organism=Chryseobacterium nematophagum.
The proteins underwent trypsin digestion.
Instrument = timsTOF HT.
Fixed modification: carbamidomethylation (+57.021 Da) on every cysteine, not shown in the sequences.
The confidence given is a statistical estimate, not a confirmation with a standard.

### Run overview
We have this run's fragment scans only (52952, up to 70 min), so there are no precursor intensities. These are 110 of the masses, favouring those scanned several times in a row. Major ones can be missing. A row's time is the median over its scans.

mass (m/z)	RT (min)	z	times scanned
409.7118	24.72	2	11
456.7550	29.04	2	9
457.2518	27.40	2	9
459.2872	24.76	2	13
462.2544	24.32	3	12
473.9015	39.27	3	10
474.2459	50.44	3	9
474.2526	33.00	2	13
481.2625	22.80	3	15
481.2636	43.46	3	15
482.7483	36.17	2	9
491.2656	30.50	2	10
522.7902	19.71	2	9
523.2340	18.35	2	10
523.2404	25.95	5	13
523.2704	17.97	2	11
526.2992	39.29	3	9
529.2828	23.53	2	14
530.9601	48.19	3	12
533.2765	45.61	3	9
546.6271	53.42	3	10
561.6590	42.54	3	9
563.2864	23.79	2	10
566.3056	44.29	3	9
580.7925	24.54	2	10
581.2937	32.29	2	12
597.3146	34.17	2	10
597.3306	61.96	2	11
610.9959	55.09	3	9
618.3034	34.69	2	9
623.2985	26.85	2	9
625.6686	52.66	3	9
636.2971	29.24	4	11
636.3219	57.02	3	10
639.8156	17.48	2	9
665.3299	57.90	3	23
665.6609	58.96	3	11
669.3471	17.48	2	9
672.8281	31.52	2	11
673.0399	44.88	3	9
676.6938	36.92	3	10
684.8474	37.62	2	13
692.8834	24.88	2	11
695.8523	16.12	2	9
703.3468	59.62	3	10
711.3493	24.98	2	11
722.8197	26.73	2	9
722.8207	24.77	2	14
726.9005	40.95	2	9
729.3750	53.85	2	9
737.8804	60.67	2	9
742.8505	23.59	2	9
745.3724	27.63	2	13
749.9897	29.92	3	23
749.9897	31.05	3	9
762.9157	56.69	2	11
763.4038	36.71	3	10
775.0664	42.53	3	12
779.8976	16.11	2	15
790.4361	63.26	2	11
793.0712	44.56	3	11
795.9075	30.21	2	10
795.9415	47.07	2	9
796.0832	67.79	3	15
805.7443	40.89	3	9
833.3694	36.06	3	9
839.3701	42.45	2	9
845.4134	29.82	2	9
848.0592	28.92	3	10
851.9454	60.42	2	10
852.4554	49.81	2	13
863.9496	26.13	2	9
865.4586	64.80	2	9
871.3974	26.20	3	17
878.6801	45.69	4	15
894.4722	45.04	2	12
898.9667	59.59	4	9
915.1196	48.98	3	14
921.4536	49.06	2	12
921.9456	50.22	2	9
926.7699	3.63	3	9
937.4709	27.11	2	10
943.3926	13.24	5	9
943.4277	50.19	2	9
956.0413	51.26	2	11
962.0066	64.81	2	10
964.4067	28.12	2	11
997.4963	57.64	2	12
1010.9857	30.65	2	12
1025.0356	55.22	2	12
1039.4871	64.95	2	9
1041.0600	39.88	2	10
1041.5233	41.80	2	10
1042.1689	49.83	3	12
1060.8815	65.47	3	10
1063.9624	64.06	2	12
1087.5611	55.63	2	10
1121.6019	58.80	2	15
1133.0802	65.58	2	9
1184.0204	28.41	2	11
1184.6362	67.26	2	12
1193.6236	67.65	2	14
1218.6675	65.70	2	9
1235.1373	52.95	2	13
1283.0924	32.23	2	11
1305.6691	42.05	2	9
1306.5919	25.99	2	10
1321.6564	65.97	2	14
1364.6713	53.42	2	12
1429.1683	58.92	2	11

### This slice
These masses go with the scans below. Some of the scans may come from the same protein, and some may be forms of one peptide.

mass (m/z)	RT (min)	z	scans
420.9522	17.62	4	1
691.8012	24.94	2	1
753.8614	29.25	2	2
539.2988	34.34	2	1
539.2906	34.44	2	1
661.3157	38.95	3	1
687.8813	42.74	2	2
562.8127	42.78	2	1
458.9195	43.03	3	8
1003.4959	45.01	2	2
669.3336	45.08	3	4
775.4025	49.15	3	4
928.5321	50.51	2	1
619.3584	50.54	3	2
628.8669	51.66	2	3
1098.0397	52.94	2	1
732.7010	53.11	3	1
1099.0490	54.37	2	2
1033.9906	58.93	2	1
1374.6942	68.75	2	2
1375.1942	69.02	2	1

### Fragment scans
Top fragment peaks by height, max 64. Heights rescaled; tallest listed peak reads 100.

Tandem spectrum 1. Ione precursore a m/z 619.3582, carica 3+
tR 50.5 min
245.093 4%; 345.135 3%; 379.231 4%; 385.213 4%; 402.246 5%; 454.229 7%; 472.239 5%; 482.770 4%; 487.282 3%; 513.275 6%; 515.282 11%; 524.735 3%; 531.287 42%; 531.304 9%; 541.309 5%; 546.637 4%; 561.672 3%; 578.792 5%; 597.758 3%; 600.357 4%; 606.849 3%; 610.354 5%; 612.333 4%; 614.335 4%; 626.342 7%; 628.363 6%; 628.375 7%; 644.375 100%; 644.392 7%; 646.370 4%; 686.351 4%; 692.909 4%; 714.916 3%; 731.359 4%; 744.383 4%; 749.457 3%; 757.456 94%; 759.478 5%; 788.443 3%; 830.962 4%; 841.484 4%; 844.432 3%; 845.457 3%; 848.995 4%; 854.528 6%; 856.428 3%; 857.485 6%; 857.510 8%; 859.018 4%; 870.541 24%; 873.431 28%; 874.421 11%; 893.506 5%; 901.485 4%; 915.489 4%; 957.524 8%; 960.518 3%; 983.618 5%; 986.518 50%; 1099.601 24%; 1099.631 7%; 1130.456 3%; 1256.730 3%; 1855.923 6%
Peaks accounted for: 402.246 = y3 +NLR, 531.287 = y4 +E, 644.375 = y5 +L, 757.456 = y6 +L, 379.231 = y6^2, 870.541 = y7 +L, 983.618 = y8 +I, 1256.730 = y11 +SGE, 692.909 = y12^2 +K, 749.457 = y13^2 +L, 857.485 = y15^2 +SE, 472.239 = b5, 744.383 = b8 +KSG, 873.431 = b9 +E, 986.518 = b10 +I, 1099.601 = b11 +L, 606.849 = b12^2 +L, 841.484 = b16^2, 385.213 = y3-NH3, 513.275 = y4-H2O, 454.229 = b5-H2O
Putative IDs:
1. AASELKSGEILLLENLR (prob. 99%)
Protein: Phosphoglycerate kinase (pgk, A0A3M7LE31)

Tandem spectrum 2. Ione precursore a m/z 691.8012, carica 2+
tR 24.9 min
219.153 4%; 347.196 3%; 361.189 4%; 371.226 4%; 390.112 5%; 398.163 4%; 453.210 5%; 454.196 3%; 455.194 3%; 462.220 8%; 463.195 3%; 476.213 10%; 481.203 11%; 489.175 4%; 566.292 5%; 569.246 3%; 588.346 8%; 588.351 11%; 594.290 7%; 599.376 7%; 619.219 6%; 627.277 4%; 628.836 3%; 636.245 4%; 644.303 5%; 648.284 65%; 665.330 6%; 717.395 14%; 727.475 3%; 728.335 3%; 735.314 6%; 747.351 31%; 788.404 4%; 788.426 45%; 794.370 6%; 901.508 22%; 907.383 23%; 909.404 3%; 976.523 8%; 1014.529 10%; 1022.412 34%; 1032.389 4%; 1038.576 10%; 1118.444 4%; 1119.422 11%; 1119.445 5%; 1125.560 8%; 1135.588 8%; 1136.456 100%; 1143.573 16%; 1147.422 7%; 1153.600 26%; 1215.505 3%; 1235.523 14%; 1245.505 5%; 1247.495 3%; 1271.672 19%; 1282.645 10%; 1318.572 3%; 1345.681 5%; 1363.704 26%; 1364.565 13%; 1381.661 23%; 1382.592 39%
Peaks accounted for: 347.196 = y3 +AEK, 462.220 = y4 +D, 648.284 = y6 +GE, 747.351 = y7 +V, 907.383 = y8 +C, 454.196 = y8^2, 1022.412 = y9 +D, 1136.456 = y10 +N, 1235.523 = y11 +V, 361.189 = b3 +FVN, 476.213 = b4 +D, 636.245 = b5 +C, 735.314 = b6 +V, 1118.444 = y10-H2O, 1119.422 = y10-NH3, 619.219 = b5-NH3, 219.153 = a2, 1382.592 = precursor, 489.175 = internal-VNDC, 1119.445 = y10-H2O iso1
Putative IDs:
1. FVNDCVGEDAEK (prob. 99%)
Protein: Phosphoglycerate kinase (pgk, A0A3M7LE31)

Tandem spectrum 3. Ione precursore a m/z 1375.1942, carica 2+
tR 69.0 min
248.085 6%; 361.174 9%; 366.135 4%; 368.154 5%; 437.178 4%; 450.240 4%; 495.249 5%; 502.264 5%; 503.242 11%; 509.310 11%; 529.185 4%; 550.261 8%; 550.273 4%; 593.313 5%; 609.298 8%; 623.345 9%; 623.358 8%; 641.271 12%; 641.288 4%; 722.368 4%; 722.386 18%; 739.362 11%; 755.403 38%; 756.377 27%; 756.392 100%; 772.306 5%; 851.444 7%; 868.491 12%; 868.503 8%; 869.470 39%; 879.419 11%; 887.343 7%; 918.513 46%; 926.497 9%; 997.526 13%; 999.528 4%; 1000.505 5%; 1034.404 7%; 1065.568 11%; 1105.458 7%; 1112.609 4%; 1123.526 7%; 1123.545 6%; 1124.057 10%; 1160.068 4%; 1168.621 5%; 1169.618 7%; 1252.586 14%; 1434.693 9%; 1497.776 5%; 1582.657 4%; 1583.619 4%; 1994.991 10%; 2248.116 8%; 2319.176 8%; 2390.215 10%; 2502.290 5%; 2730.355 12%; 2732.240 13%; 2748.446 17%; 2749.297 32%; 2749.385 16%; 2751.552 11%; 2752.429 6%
Peaks accounted for: 248.085 = y2 +N(deam)N, 361.174 = y3 +I, 503.242 = y5 +AA, 756.392 = y8 +PGV, 869.470 = y9 +L, 1168.621 = y12 +GLE, 1497.776 = y15 +SLE, 879.419 = b10, 1123.545 = b12 +ML, 1252.586 = b13 +E, 2502.290 = b26, 739.362 = y8-NH3, 1434.693 = b15-H2O, 509.310 = internal-PGVAAI, 1169.618 = y12 iso1
Putative IDs:
1. VSYVSTGGGAMLESLEGLELPGVAAIN(deam)N (prob. 80%)
2. VSYVSTGGGAMLESLEGLELPGVAAINN(deam) (prob. 10%)
Protein: Phosphoglycerate kinase (pgk, A0A3M7LE31)

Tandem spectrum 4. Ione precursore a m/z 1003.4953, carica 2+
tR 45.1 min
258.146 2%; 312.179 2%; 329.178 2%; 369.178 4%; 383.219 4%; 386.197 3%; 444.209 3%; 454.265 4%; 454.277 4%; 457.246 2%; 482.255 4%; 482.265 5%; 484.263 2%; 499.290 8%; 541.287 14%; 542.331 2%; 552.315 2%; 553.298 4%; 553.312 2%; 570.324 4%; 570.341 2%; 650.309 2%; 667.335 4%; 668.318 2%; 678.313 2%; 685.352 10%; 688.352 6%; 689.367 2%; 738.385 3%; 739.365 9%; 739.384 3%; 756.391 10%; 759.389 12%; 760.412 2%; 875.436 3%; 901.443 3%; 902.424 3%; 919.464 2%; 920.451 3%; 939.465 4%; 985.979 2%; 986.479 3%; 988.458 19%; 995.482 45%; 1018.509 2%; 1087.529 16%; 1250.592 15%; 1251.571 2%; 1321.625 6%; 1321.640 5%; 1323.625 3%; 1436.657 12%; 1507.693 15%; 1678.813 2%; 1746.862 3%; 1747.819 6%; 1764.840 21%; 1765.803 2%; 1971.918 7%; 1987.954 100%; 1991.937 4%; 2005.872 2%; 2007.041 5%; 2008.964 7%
Peaks accounted for: 312.179 = y2 +HR, 383.219 = y3 +A, 484.263 = y4 +T, 541.287 = y5 +G, 688.352 = y6 +F, 759.389 = y7 +A, 988.458 = y9 +ND, 1087.529 = y10 +V, 1250.592 = y11 +Y, 1321.625 = y12 +A, 1436.657 = y13 +D, 1507.693 = y14 +A, 1764.840 = y17 +SGL, 939.465 = y18^2 +L, 329.178 = b3 +QLS, 499.290 = b5 +GL, 570.324 = b6 +A, 685.352 = b7 +D, 756.391 = b8 +A, 919.464 = b9 +Y, 1018.509 = b10 +V, 1747.819 = y17-NH3, 369.178 = b4-NH3, 482.265 = b5-NH3, 552.315 = b6-H2O, 553.298 = b6-NH3, 667.335 = b7-H2O, 668.318 = b7-NH3, 738.385 = b8-H2O, 739.365 = b8-NH3, 901.443 = b9-H2O, 902.424 = b9-NH3, 542.331 = a6, 258.146 = internal-LSG
Putative IDs:
1. QLSGLADAYVNDAFGTAHR (prob. 99%)
Protein: Phosphoglycerate kinase (pgk, A0A3M7LE31)

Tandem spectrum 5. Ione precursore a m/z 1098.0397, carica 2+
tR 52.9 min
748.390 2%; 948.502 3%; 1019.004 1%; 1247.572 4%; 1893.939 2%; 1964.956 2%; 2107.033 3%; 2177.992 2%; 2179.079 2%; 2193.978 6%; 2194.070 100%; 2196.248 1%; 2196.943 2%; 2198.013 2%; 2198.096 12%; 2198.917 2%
Peaks accounted for: 1247.572 = y12, 748.390 = b6, 948.502 = b8 +SI
Putative IDs:
1. KEVDIYSIPEGWMGLDAGSK (prob. 60%)
2. something unlisted (prob. 40%)
Protein: Phosphoglycerate kinase (pgk, A0A3M7LE31), if the peptide is right

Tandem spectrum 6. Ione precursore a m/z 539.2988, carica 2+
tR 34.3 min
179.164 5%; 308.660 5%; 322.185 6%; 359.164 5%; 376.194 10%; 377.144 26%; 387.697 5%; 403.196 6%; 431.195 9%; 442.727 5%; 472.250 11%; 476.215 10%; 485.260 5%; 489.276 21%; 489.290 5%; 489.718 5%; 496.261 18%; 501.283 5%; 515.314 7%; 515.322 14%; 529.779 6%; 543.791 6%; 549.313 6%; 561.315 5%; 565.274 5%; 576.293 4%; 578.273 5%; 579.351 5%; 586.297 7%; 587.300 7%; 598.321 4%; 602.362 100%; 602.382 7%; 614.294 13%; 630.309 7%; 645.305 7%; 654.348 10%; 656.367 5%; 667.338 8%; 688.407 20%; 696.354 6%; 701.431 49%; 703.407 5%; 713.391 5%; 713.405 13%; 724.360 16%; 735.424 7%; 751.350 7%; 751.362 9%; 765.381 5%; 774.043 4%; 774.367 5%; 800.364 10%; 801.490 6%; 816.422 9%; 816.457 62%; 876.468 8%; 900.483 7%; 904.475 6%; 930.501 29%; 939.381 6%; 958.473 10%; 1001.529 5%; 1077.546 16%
Peaks accounted for: 376.194 = y3 +NSR, 489.276 = y4 +L, 602.362 = y5 +I, 701.431 = y6 +V, 816.457 = y7 +D, 930.501 = y8 +N, 377.144 = b3 +FND, 476.215 = b4 +V, 816.422 = b7 +ILN, 359.164 = y3-NH3, 472.250 = y4-NH3
Putative IDs:
1. FNDVILNSR (prob. 90%)
Protein: Phosphoglycerate kinase (pgk, A0A3M7LE31)

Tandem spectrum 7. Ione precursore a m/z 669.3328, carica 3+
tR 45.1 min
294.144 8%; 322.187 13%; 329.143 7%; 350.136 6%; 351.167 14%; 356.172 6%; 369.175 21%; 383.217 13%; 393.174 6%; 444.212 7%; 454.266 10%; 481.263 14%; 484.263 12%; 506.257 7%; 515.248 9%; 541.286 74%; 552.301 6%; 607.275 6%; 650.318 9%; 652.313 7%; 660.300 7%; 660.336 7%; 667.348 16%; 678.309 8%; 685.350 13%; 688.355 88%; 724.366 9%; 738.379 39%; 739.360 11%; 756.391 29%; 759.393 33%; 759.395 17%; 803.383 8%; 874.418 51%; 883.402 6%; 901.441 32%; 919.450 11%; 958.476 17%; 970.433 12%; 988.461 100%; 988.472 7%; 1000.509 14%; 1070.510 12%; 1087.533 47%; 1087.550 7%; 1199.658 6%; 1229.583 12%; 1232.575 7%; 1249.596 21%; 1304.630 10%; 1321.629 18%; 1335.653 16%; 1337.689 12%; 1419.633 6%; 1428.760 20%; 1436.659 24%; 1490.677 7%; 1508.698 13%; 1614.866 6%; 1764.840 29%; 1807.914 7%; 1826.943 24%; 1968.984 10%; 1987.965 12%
The same neutral mass as scan 4, at another charge and at about the same time. Shared peaks include scan 4's y5, y6, y7, y9, y10, y12, y13 and y17.
Peaks accounted for: 383.217 = y3 +AHR, 484.263 = y4 +T, 541.286 = y5 +G, 688.355 = y6 +F, 759.393 = y7 +A, 874.418 = y8 +D, 988.461 = y9 +N, 1087.533 = y10 +V, 1321.629 = y12 +AY, 1436.659 = y13 +D, 1764.840 = y17, 685.350 = b7, 756.391 = b8 +A, 919.450 = b9 +Y, 1070.510 = y10-NH3, 1232.575 = y11-H2O, 652.313 = y12-H2O^2, 1419.633 = y13-NH3, 1490.677 = y14-NH3, 369.175 = b4-NH3, 667.348 = b7-H2O, 738.379 = b8-H2O, 739.360 = b8-NH3, 901.441 = b9-H2O, 1000.509 = b10-H2O, 1229.583 = b12-H2O, 350.136 = internal-DAY
Putative IDs:
1. QLSGLADAYVNDAFGTAHR (prob. 99%)
Protein: Phosphoglycerate kinase (pgk, A0A3M7LE31)

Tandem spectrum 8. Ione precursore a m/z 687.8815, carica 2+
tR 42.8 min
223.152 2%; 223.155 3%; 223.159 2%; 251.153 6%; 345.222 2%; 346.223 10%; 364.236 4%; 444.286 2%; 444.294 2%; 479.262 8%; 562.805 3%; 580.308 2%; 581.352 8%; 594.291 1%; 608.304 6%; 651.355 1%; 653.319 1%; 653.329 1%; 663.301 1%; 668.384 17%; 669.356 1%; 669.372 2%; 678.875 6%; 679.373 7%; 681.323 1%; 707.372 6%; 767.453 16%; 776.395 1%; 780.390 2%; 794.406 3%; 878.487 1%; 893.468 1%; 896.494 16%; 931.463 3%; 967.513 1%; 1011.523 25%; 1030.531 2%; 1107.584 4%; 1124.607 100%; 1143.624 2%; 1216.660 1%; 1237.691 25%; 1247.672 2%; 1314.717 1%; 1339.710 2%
Peaks accounted for: 345.222 = y3 +LGR, 444.294 = y4 +V, 581.352 = y5 +H, 668.384 = y6 +S, 767.453 = y7 +V, 896.494 = y8 +E, 1011.523 = y9 +D, 1124.607 = y10 +L, 562.805 = y10^2, 1237.691 = y11 +I, 251.153 = b2 +HI, 364.236 = b3 +L, 479.262 = b4 +D, 608.304 = b5 +E, 707.372 = b6 +V, 794.406 = b7 +S, 931.463 = b8 +H, 1030.531 = b9 +V, 1143.624 = b10 +L, 651.355 = y6-NH3, 878.487 = y8-H2O, 1107.584 = y10-NH3, 346.223 = b3-H2O, 776.395 = b7-H2O, 223.155 = a2, 580.308 = a5, 678.875 = precursor-H2O^2, 679.373 = precursor-H2O^2 iso1
Putative IDs:
1. HILDEVSHVLGR (prob. 99%)
Protein: Phosphoglycerate kinase (pgk, A0A3M7LE31)

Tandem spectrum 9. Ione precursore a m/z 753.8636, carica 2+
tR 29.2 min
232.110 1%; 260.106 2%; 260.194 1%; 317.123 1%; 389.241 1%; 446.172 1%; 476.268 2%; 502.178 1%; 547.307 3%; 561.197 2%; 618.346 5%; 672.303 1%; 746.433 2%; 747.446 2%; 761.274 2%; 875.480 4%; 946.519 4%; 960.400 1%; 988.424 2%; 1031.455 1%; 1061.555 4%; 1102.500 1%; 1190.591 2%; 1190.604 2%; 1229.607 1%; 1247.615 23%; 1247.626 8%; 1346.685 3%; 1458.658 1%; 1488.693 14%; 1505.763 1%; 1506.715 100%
Peaks accounted for: 260.194 = y2 +LK, 389.241 = y3 +E, 476.268 = y4 +S, 547.307 = y5 +A, 618.346 = y6 +A, 746.433 = y7 +K, 875.480 = y8 +E, 946.519 = y9 +A, 1061.555 = y10 +D, 1190.591 = y11 +E, 1247.615 = y12 +G, 1346.685 = y13 +V, 260.106 = b2 +CV, 317.123 = b3 +G, 446.172 = b4 +E, 561.197 = b5 +D, 761.274 = b7 +AE, 960.400 = b9 +KA, 1031.455 = b10 +A, 1229.607 = y12-H2O, 672.303 = b13-NH3^2, 232.110 = a2, 1506.715 = precursor
Putative IDs:
1. CVGEDAEKAASELK (prob. 99%)
Protein: Phosphoglycerate kinase (pgk, A0A3M7LE31)

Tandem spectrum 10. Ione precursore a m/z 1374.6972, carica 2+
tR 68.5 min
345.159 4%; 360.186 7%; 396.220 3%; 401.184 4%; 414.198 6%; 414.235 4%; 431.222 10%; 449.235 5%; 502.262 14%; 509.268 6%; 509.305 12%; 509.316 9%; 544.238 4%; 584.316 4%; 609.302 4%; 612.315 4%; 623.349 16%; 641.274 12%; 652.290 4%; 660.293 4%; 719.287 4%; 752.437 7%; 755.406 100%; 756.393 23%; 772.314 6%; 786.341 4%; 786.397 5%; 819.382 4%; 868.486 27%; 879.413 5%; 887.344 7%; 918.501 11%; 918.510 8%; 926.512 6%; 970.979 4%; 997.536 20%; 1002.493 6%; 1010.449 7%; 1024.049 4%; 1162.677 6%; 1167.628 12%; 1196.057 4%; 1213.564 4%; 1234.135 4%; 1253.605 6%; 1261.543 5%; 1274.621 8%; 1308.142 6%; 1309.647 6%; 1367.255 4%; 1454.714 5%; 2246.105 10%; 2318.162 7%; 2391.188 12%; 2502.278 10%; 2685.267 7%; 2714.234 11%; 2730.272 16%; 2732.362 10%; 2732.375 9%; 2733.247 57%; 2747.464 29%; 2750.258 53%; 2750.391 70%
Peaks accounted for: 360.186 = y3 +INN, 431.222 = y4 +A, 502.262 = y5 +A, 755.406 = y8 +PGV, 868.486 = y9 +L, 997.536 = y10 +E, 1167.628 = y12 +GL, 449.235 = b4, 879.413 = b10, 1010.449 = b11 +M, 2318.162 = b24, 2502.278 = b26 +AI, 414.198 = y4-NH3, 396.220 = internal-PGVAA, 509.305 = internal-PGVAAI
Putative IDs:
1. VSYVSTGGGAMLESLEGLELPGVAAINN (prob. 90%)
Protein: Phosphoglycerate kinase (pgk, A0A3M7LE31)

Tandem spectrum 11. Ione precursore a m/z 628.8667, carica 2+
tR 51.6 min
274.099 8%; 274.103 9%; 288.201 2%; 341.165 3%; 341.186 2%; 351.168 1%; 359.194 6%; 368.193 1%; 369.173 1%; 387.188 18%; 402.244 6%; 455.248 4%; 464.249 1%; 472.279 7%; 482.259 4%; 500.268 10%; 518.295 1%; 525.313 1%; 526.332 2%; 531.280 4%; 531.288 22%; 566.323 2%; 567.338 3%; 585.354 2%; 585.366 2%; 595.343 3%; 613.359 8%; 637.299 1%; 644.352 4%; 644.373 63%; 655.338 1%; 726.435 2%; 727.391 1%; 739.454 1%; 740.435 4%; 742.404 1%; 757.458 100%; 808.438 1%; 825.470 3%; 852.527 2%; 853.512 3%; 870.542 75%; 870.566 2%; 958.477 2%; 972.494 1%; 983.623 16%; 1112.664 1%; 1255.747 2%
Relative to scan 1, this peptide measures about 599.33 Da lighter. Shared peaks include that scan's y3, y4, y5, y6, y7 and y8. Moved by the same mass: scan 1's b9 to 274.103 (b3 here), b10 to 387.188 (b4 here), b11 to 500.268 (b5 here).
Peaks accounted for: 288.201 = y2 +LR, 402.244 = y3 +N, 531.288 = y4 +E, 644.373 = y5 +L, 757.458 = y6 +L, 870.542 = y7 +L, 983.623 = y8 +I, 1112.664 = y9 +E, 585.354 = y10^2 +G, 274.103 = b3 +SGE, 387.188 = b4 +I, 500.268 = b5 +L, 613.359 = b6 +L, 726.435 = b7 +L, 739.454 = y6-H2O, 740.435 = y6-NH3, 852.527 = y7-H2O, 853.512 = y7-NH3, 369.173 = b4-H2O, 482.259 = b5-H2O, 595.343 = b6-H2O, 359.194 = a4, 472.279 = a5
Putative IDs:
1. SGEILLLENLR (prob. 99%)
Protein: Phosphoglycerate kinase (pgk, A0A3M7LE31)

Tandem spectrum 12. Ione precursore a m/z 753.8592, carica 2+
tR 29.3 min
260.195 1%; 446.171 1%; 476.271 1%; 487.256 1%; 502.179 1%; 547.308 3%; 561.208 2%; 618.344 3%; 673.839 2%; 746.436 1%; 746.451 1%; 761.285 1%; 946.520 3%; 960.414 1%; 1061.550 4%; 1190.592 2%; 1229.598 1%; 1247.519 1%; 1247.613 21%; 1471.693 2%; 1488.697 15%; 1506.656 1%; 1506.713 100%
Same precursor as scan 9 and at about the same time. The peaks in common include scan 9's y4, y5, y6, y7, y9, y10, y11 and y12.
Peaks accounted for: 260.195 = y2 +LK, 476.271 = y4 +SE, 547.308 = y5 +A, 618.344 = y6 +A, 746.436 = y7 +K, 946.520 = y9 +AE, 1061.550 = y10 +D, 1190.592 = y11 +E, 1247.613 = y12 +G, 673.839 = y13^2 +V, 446.171 = b4, 561.208 = b5 +D, 761.285 = b7 +AE, 960.414 = b9 +KA, 1247.519 = b12 +ASE, 1229.598 = y12-H2O, 1506.713 = precursor
Putative IDs:
1. CVGEDAEKAASELK (prob. 99%)
Protein: Phosphoglycerate kinase (pgk, A0A3M7LE31)

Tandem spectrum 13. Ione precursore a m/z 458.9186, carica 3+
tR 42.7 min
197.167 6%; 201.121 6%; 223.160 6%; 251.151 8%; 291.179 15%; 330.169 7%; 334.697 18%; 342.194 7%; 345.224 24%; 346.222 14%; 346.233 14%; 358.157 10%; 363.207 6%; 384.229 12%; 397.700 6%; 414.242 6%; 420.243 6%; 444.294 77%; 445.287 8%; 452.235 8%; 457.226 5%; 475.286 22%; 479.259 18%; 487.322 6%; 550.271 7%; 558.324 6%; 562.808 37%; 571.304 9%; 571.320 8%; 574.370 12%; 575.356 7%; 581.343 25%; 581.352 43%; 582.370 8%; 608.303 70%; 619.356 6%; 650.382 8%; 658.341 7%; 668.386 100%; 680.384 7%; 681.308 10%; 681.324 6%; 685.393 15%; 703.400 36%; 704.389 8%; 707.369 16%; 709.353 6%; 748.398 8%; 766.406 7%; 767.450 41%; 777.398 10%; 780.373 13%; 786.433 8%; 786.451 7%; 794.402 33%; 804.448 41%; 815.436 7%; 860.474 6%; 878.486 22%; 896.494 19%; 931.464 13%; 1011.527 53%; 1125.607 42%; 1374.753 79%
The same neutral mass as scan 8, at another charge and at about the same time. Shared peaks include scan 8's y3, y4, y5, y6, y7, y8, y9 and y10^2.
Peaks accounted for: 345.224 = y3 +LGR, 444.294 = y4 +V, 581.352 = y5 +H, 291.179 = y5^2, 668.386 = y6 +S, 334.697 = y6^2, 767.450 = y7 +V, 384.229 = y7^2, 896.494 = y8 +E, 1011.527 = y9 +D, 562.808 = y10^2 +L, 619.356 = y11^2 +I, 251.151 = b2 +HI, 479.259 = b4 +LD, 608.303 = b5 +E, 707.369 = b6 +V, 794.402 = b7 +S, 397.700 = b7^2, 931.464 = b8 +H, 650.382 = y6-H2O, 878.486 = y8-H2O, 346.222 = b3-H2O, 457.226 = b8-H2O^2, 1125.607 = b10-H2O, 766.406 = a7, 1374.753 = precursor
Putative IDs:
1. HILDEVSHVLGR (prob. 90%)
Protein: Phosphoglycerate kinase (pgk, A0A3M7LE31)

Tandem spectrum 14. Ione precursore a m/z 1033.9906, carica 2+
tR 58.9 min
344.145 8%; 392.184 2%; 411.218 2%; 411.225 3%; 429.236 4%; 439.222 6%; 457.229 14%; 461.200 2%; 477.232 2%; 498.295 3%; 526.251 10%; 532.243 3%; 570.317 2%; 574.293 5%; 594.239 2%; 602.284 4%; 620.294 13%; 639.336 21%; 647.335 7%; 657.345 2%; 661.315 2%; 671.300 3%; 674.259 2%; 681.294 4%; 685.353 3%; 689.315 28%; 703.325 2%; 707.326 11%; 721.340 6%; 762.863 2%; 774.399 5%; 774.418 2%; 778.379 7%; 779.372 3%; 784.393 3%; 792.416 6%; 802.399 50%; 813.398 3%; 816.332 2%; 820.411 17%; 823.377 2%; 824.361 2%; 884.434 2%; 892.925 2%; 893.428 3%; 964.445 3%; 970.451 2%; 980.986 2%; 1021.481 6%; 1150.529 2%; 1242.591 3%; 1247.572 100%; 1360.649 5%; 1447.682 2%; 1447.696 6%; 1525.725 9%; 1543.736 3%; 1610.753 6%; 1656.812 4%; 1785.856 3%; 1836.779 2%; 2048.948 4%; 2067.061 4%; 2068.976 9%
Peaks accounted for: 477.232 = y5, 647.335 = y7 +GL, 778.379 = y8 +M, 964.445 = y9 +W, 1021.481 = y10 +G, 1150.529 = y11 +E, 1247.572 = y12 +P, 1360.649 = y13 +I, 1447.682 = y14 +S, 1610.753 = y15 +Y, 344.145 = b3 +EVD, 457.229 = b4 +I, 620.294 = b5 +Y, 707.326 = b6 +S, 820.411 = b7 +I, 439.222 = b4-H2O, 602.284 = b5-H2O, 689.315 = b6-H2O, 802.399 = b7-H2O, 429.236 = a4, 792.416 = a7, 392.184 = internal-DIY
Putative IDs:
1. EVDIYSIPEGWMGLDAGSK (prob. 99%)
Protein: Phosphoglycerate kinase (pgk, A0A3M7LE31)

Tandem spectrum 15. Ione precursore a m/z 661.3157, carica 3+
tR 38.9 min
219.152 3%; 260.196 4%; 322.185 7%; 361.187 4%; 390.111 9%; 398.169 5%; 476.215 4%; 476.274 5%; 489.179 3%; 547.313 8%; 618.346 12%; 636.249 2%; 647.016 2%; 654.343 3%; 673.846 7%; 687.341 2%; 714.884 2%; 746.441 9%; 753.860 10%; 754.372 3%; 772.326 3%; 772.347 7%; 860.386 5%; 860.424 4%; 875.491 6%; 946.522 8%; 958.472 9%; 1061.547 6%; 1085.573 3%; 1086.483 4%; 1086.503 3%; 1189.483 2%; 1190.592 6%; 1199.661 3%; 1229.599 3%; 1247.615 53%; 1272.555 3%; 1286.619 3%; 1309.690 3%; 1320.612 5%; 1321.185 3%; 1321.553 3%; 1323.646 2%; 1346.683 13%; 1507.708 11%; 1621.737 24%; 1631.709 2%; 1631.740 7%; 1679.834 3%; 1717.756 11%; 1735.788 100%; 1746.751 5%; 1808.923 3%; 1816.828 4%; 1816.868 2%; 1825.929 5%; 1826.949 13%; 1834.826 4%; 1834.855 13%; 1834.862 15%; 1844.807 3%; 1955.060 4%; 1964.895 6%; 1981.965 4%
Relative to scan 9, this peptide measures about 475.21 Da heavier. The peaks in common include scan 9's y6, y7, y8, y9, y10, y11, y12 and y13.
Peaks accounted for: 260.196 = y2 +LK, 476.274 = y4 +SE, 547.313 = y5 +A, 618.346 = y6 +A, 746.441 = y7 +K, 875.491 = y8 +E, 946.522 = y9 +A, 1061.547 = y10 +D, 1190.592 = y11 +E, 1247.615 = y12 +G, 1346.683 = y13 +V, 673.846 = y13^2, 753.860 = y14^2 +C, 1621.737 = y15 +D, 1735.788 = y16 +N, 1834.855 = y17 +V, 361.187 = b3 +FVN, 476.215 = b4 +D, 636.249 = b5 +C, 1229.599 = y12-H2O, 1717.756 = y16-H2O, 1816.828 = y17-H2O, 219.152 = a2, 390.111 = internal-NDC, 489.179 = internal-VNDC
Putative IDs:
1. FVNDCVGEDAEKAASELK (prob. 99%)
Protein: Phosphoglycerate kinase (pgk, A0A3M7LE31)

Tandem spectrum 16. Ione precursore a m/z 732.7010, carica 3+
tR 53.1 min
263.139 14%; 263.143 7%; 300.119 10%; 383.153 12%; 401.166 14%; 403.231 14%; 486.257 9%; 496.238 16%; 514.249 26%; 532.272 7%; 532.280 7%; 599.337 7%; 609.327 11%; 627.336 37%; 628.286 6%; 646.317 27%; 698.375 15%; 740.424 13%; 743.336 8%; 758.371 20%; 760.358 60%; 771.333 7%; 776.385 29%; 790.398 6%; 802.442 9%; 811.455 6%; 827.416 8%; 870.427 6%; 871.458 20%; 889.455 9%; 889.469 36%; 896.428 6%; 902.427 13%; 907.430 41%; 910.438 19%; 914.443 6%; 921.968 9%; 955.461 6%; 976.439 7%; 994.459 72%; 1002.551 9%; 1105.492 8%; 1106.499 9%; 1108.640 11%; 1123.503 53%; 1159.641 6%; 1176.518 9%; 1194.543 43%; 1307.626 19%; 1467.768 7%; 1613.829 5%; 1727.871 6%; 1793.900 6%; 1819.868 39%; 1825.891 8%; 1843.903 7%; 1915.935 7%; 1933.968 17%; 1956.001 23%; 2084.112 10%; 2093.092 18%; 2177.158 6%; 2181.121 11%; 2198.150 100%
Peaks accounted for: 403.231 = y3 +VER, 532.272 = y4 +E, 646.317 = y5 +N, 760.358 = y6 +N, 907.430 = y7 +F, 994.459 = y8 +S, 1123.503 = y9 +E, 1194.543 = y10 +A, 1307.626 = y11 +I, 1933.968 = y17, 263.139 = b2 +VY, 776.385 = b7, 889.469 = b8 +I, 1002.551 = b9 +I, 743.336 = y6-NH3, 1105.492 = y9-H2O, 1176.518 = y10-H2O, 902.427 = y16-NH3^2, 1915.935 = y17-H2O, 758.371 = b7-H2O, 871.458 = b8-H2O, 300.119 = internal-PSD, 401.166 = internal-PSDT, 514.249 = internal-PSDTI, 627.336 = internal-PSDTII, 1106.499 = y9-H2O iso1
Putative IDs:
1. VYLPSDTIIAESFNNEVER (prob. 99%)
Protein: Phosphoglycerate kinase (pgk, A0A3M7LE31)

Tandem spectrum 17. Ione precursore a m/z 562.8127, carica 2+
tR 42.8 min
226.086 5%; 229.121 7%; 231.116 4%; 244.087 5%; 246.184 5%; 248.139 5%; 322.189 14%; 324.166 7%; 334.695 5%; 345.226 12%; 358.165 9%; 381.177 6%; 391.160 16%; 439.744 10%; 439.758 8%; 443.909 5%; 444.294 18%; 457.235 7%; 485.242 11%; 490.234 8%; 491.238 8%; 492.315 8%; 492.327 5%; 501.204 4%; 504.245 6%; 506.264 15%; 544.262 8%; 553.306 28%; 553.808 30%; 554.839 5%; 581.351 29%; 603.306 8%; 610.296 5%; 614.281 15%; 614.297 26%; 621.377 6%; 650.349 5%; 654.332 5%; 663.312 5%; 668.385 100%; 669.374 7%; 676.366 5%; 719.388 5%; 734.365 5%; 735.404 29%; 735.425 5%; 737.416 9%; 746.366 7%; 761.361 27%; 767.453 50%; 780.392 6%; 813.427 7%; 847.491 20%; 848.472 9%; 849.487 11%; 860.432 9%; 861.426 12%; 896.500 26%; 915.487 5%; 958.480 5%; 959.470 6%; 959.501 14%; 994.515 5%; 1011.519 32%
Compared with scan 13, the neutral mass is about 250.12 Da lighter. Recurring here: that scan's y3, y4, y5, y6, y6^2, y7, y8 and y9. Moved by the same mass: scan 13's b6 to 457.235 (b4 here).
Peaks accounted for: 345.226 = y3 +LGR, 444.294 = y4 +V, 581.351 = y5 +H, 668.385 = y6 +S, 334.695 = y6^2, 767.453 = y7 +V, 896.500 = y8 +E, 1011.519 = y9 +D, 506.264 = y9^2, 229.121 = b2 +LD, 358.165 = b3 +E, 457.235 = b4 +V, 544.262 = b5 +S, 780.392 = b7 +HV, 439.744 = y8-H2O^2, 994.515 = y9-NH3, 663.312 = b6-H2O, 553.808 = precursor-H2O^2, 324.166 = internal-VSH
Putative IDs:
1. LDEVSHVLGR (prob. 99%)
Protein: Phosphoglycerate kinase (pgk, A0A3M7LE31)

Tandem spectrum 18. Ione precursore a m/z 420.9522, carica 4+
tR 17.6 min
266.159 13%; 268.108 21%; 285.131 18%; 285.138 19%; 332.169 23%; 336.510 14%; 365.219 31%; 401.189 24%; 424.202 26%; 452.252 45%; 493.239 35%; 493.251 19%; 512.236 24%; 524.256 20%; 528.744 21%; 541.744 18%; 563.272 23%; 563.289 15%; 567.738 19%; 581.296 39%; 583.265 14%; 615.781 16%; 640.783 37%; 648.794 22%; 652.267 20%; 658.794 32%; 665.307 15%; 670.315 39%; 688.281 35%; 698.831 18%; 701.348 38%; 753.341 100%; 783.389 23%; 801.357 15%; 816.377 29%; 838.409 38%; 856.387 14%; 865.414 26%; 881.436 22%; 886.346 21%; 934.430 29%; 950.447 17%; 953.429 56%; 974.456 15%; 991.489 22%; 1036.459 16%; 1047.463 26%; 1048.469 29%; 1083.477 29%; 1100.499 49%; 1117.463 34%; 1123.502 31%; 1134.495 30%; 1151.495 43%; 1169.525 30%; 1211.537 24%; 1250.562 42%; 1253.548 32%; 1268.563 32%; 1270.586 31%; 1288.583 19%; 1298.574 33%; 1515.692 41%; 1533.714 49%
Peaks accounted for: 365.219 = y3 +FAK, 452.252 = y4 +S, 581.296 = y5 +E, 753.341 = y7 +GD, 881.436 = y8 +K, 1268.563 = y11 +EEE, 698.831 = y12^2 +K, 1533.714 = y13 +H, 285.138 = b2 +FH, 493.239 = b8^2, 1100.499 = b9 +D, 658.794 = b11^2 +ES, 512.236 = b13^3 +FA, 563.289 = y5-H2O, 1250.562 = y11-H2O, 1515.692 = y13-H2O, 524.256 = b4-H2O, 1083.477 = b9-NH3, 541.744 = b9-H2O^2, 1211.537 = b10-H2O, 1298.574 = b11-H2O
Putative IDs:
1. FHKEEEKGDESFAK (prob. 99%)
Protein: Phosphoglycerate kinase (pgk, A0A3M7LE31)

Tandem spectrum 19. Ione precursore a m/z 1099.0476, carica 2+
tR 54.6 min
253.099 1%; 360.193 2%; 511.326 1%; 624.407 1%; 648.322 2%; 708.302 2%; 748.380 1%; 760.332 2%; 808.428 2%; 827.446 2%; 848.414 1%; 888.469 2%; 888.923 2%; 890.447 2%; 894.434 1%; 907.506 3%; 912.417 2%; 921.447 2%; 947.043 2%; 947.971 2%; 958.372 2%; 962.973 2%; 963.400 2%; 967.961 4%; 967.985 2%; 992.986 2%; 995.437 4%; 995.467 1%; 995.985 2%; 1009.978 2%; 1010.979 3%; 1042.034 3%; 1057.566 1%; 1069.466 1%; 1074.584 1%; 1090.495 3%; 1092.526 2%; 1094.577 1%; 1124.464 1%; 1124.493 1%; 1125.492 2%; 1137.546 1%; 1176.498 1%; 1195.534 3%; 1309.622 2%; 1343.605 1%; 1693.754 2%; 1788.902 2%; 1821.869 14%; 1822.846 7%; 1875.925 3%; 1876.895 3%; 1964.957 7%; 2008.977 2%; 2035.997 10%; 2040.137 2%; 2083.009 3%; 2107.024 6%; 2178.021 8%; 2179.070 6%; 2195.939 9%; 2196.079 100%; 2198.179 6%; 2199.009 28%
Peaks accounted for: 995.437 = y8, 1124.493 = y9 +E, 1195.534 = y10 +A, 1821.869 = y16, 967.961 = y17^2 +L, 1875.925 = b17-H2O, 1876.895 = b17-NH3
Putative IDs:
1. VYLPSDTIIAESFNN(deam)EVER (prob. 35%)
2. VYLPSDTIIAESFN(deam)NEVER (prob. 25%)
3. something unlisted (prob. 40%)
Protein: Phosphoglycerate kinase (pgk, A0A3M7LE31), if the peptide is right

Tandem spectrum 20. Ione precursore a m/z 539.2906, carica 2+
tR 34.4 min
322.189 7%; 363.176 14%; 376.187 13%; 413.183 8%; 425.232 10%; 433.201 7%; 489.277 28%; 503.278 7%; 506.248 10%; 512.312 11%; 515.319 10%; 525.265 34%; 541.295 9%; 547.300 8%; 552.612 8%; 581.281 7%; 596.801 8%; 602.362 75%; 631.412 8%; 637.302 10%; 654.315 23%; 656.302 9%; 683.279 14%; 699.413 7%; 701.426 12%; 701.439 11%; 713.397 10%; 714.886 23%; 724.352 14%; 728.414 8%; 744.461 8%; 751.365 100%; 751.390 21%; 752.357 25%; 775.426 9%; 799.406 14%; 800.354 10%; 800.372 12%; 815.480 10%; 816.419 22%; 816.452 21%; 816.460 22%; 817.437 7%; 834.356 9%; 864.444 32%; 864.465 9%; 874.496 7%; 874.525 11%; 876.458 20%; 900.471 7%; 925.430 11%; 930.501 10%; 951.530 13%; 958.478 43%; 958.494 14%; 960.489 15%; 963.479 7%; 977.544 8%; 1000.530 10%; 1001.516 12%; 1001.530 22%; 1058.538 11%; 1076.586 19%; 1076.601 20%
Same precursor as scan 6 and at about the same time. Shared peaks include scan 6's b7, y3, y4, y5, y6, y7 and y8.
Peaks accounted for: 376.187 = y3 +NSR, 489.277 = y4 +L, 602.362 = y5 +I, 701.426 = y6 +V, 816.460 = y7 +D, 930.501 = y8 +N, 816.419 = b7, 799.406 = b7-NH3
Putative IDs:
1. FNDVILNSR (prob. 99%)
Protein: Phosphoglycerate kinase (pgk, A0A3M7LE31)

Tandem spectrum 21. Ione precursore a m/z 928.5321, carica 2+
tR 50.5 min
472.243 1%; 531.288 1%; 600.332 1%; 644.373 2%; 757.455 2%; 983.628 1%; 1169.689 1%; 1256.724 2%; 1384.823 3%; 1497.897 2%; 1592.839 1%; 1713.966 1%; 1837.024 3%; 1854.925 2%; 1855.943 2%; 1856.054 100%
Same neutral mass as scan 1, at another charge and at about the same time. The peaks in common include scan 1's b5, y4, y5, y6, y8 and y11.
Peaks accounted for: 531.288 = y4, 644.373 = y5 +L, 757.455 = y6 +L, 983.628 = y8 +IL, 1169.689 = y10 +GE, 1256.724 = y11 +S, 1384.823 = y12 +K, 1497.897 = y13 +L, 1713.966 = y15 +SE, 472.243 = b5, 600.332 = b6 +K, 1856.054 = precursor
Putative IDs:
1. AASELKSGEILLLENLR (prob. 90%)
Protein: Phosphoglycerate kinase (pgk, A0A3M7LE31)

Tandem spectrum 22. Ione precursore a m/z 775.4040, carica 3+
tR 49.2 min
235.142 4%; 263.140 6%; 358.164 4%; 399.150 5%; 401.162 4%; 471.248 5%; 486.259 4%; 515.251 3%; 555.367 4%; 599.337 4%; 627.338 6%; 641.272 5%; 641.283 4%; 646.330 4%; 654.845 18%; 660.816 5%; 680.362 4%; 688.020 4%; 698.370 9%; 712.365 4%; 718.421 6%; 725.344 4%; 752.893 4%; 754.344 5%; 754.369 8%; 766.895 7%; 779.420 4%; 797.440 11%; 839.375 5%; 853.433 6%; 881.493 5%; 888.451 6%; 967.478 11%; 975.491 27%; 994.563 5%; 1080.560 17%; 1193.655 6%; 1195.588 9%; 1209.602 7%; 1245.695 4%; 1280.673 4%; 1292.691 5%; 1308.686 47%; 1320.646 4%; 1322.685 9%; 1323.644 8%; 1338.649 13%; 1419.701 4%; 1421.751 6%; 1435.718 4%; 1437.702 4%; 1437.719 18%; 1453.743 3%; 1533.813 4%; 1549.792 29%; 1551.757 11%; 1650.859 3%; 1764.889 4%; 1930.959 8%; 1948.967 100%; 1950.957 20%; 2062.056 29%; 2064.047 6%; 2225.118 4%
Compared with scan 16, this peptide measures about 128.11 Da heavier. Shared peaks include that scan's b2. Moved by the same mass: scan 16's y6 to 888.451 (y7 here), y11 to 1435.718 (y12 here), y17 to 2062.056 (y18 here).
Peaks accounted for: 888.451 = y7, 1435.718 = y12, 1764.889 = y15 +DTI, 1948.967 = y17 +PS, 2062.056 = y18 +L, 688.020 = y18^3, 2225.118 = y19 +Y, 263.140 = b2 +VY, 1930.959 = y17-H2O, 235.142 = a2, 358.164 = internal-EVE, 627.338 = internal-PSDTII
Putative IDs:
1. VYLPSDTIIAESFNNEVERK (prob. 90%)
Protein: Phosphoglycerate kinase (pgk, A0A3M7LE31)

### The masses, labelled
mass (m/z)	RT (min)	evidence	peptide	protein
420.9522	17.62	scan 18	FHKEEEKGDESFAK	pgk
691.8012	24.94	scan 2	FVNDCVGEDAEK	pgk
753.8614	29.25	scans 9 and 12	CVGEDAEKAASELK	pgk
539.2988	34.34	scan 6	FNDVILNSR	pgk
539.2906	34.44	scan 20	FNDVILNSR	pgk
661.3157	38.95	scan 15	FVNDCVGEDAEKAASELK	pgk
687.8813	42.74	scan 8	HILDEVSHVLGR	pgk
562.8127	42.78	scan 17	LDEVSHVLGR	pgk
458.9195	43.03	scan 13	HILDEVSHVLGR	pgk
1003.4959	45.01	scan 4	QLSGLADAYVNDAFGTAHR	pgk
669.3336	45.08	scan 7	QLSGLADAYVNDAFGTAHR	pgk
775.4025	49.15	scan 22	VYLPSDTIIAESFNNEVERK	pgk
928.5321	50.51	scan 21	AASELKSGEILLLENLR	pgk
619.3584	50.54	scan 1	AASELKSGEILLLENLR	pgk
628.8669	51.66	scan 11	SGEILLLENLR	pgk
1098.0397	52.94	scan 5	KEVDIYSIPEGWMGLDAGSK (uncertain)	pgk, if the peptide is right
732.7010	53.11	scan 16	VYLPSDTIIAESFNNEVER	pgk
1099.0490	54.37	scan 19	VYLPSDTIIAESFNN(deam)EVER (only a guess)	pgk, if the peptide is right
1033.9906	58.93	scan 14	EVDIYSIPEGWMGLDAGSK	pgk
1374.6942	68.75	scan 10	VSYVSTGGGAMLESLEGLELPGVAAINN	pgk
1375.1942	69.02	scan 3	VSYVSTGGGAMLESLEGLELPGVAAIN(deam)N (site uncertain)	pgk

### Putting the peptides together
- Scans 1, 2, 3, 4, 6, 7, 8, 9, 10, 11, 12, 13, 14, 15, 16, 17, 18, 20, 21 and 22: 14 peptides of Phosphoglycerate kinase (pgk, A0A3M7LE31). These scans cover residues 74-85, 89-150, 261-299, 304-312 and 369-396 of its 396 residues. Scans 5 and 19 may belong here too.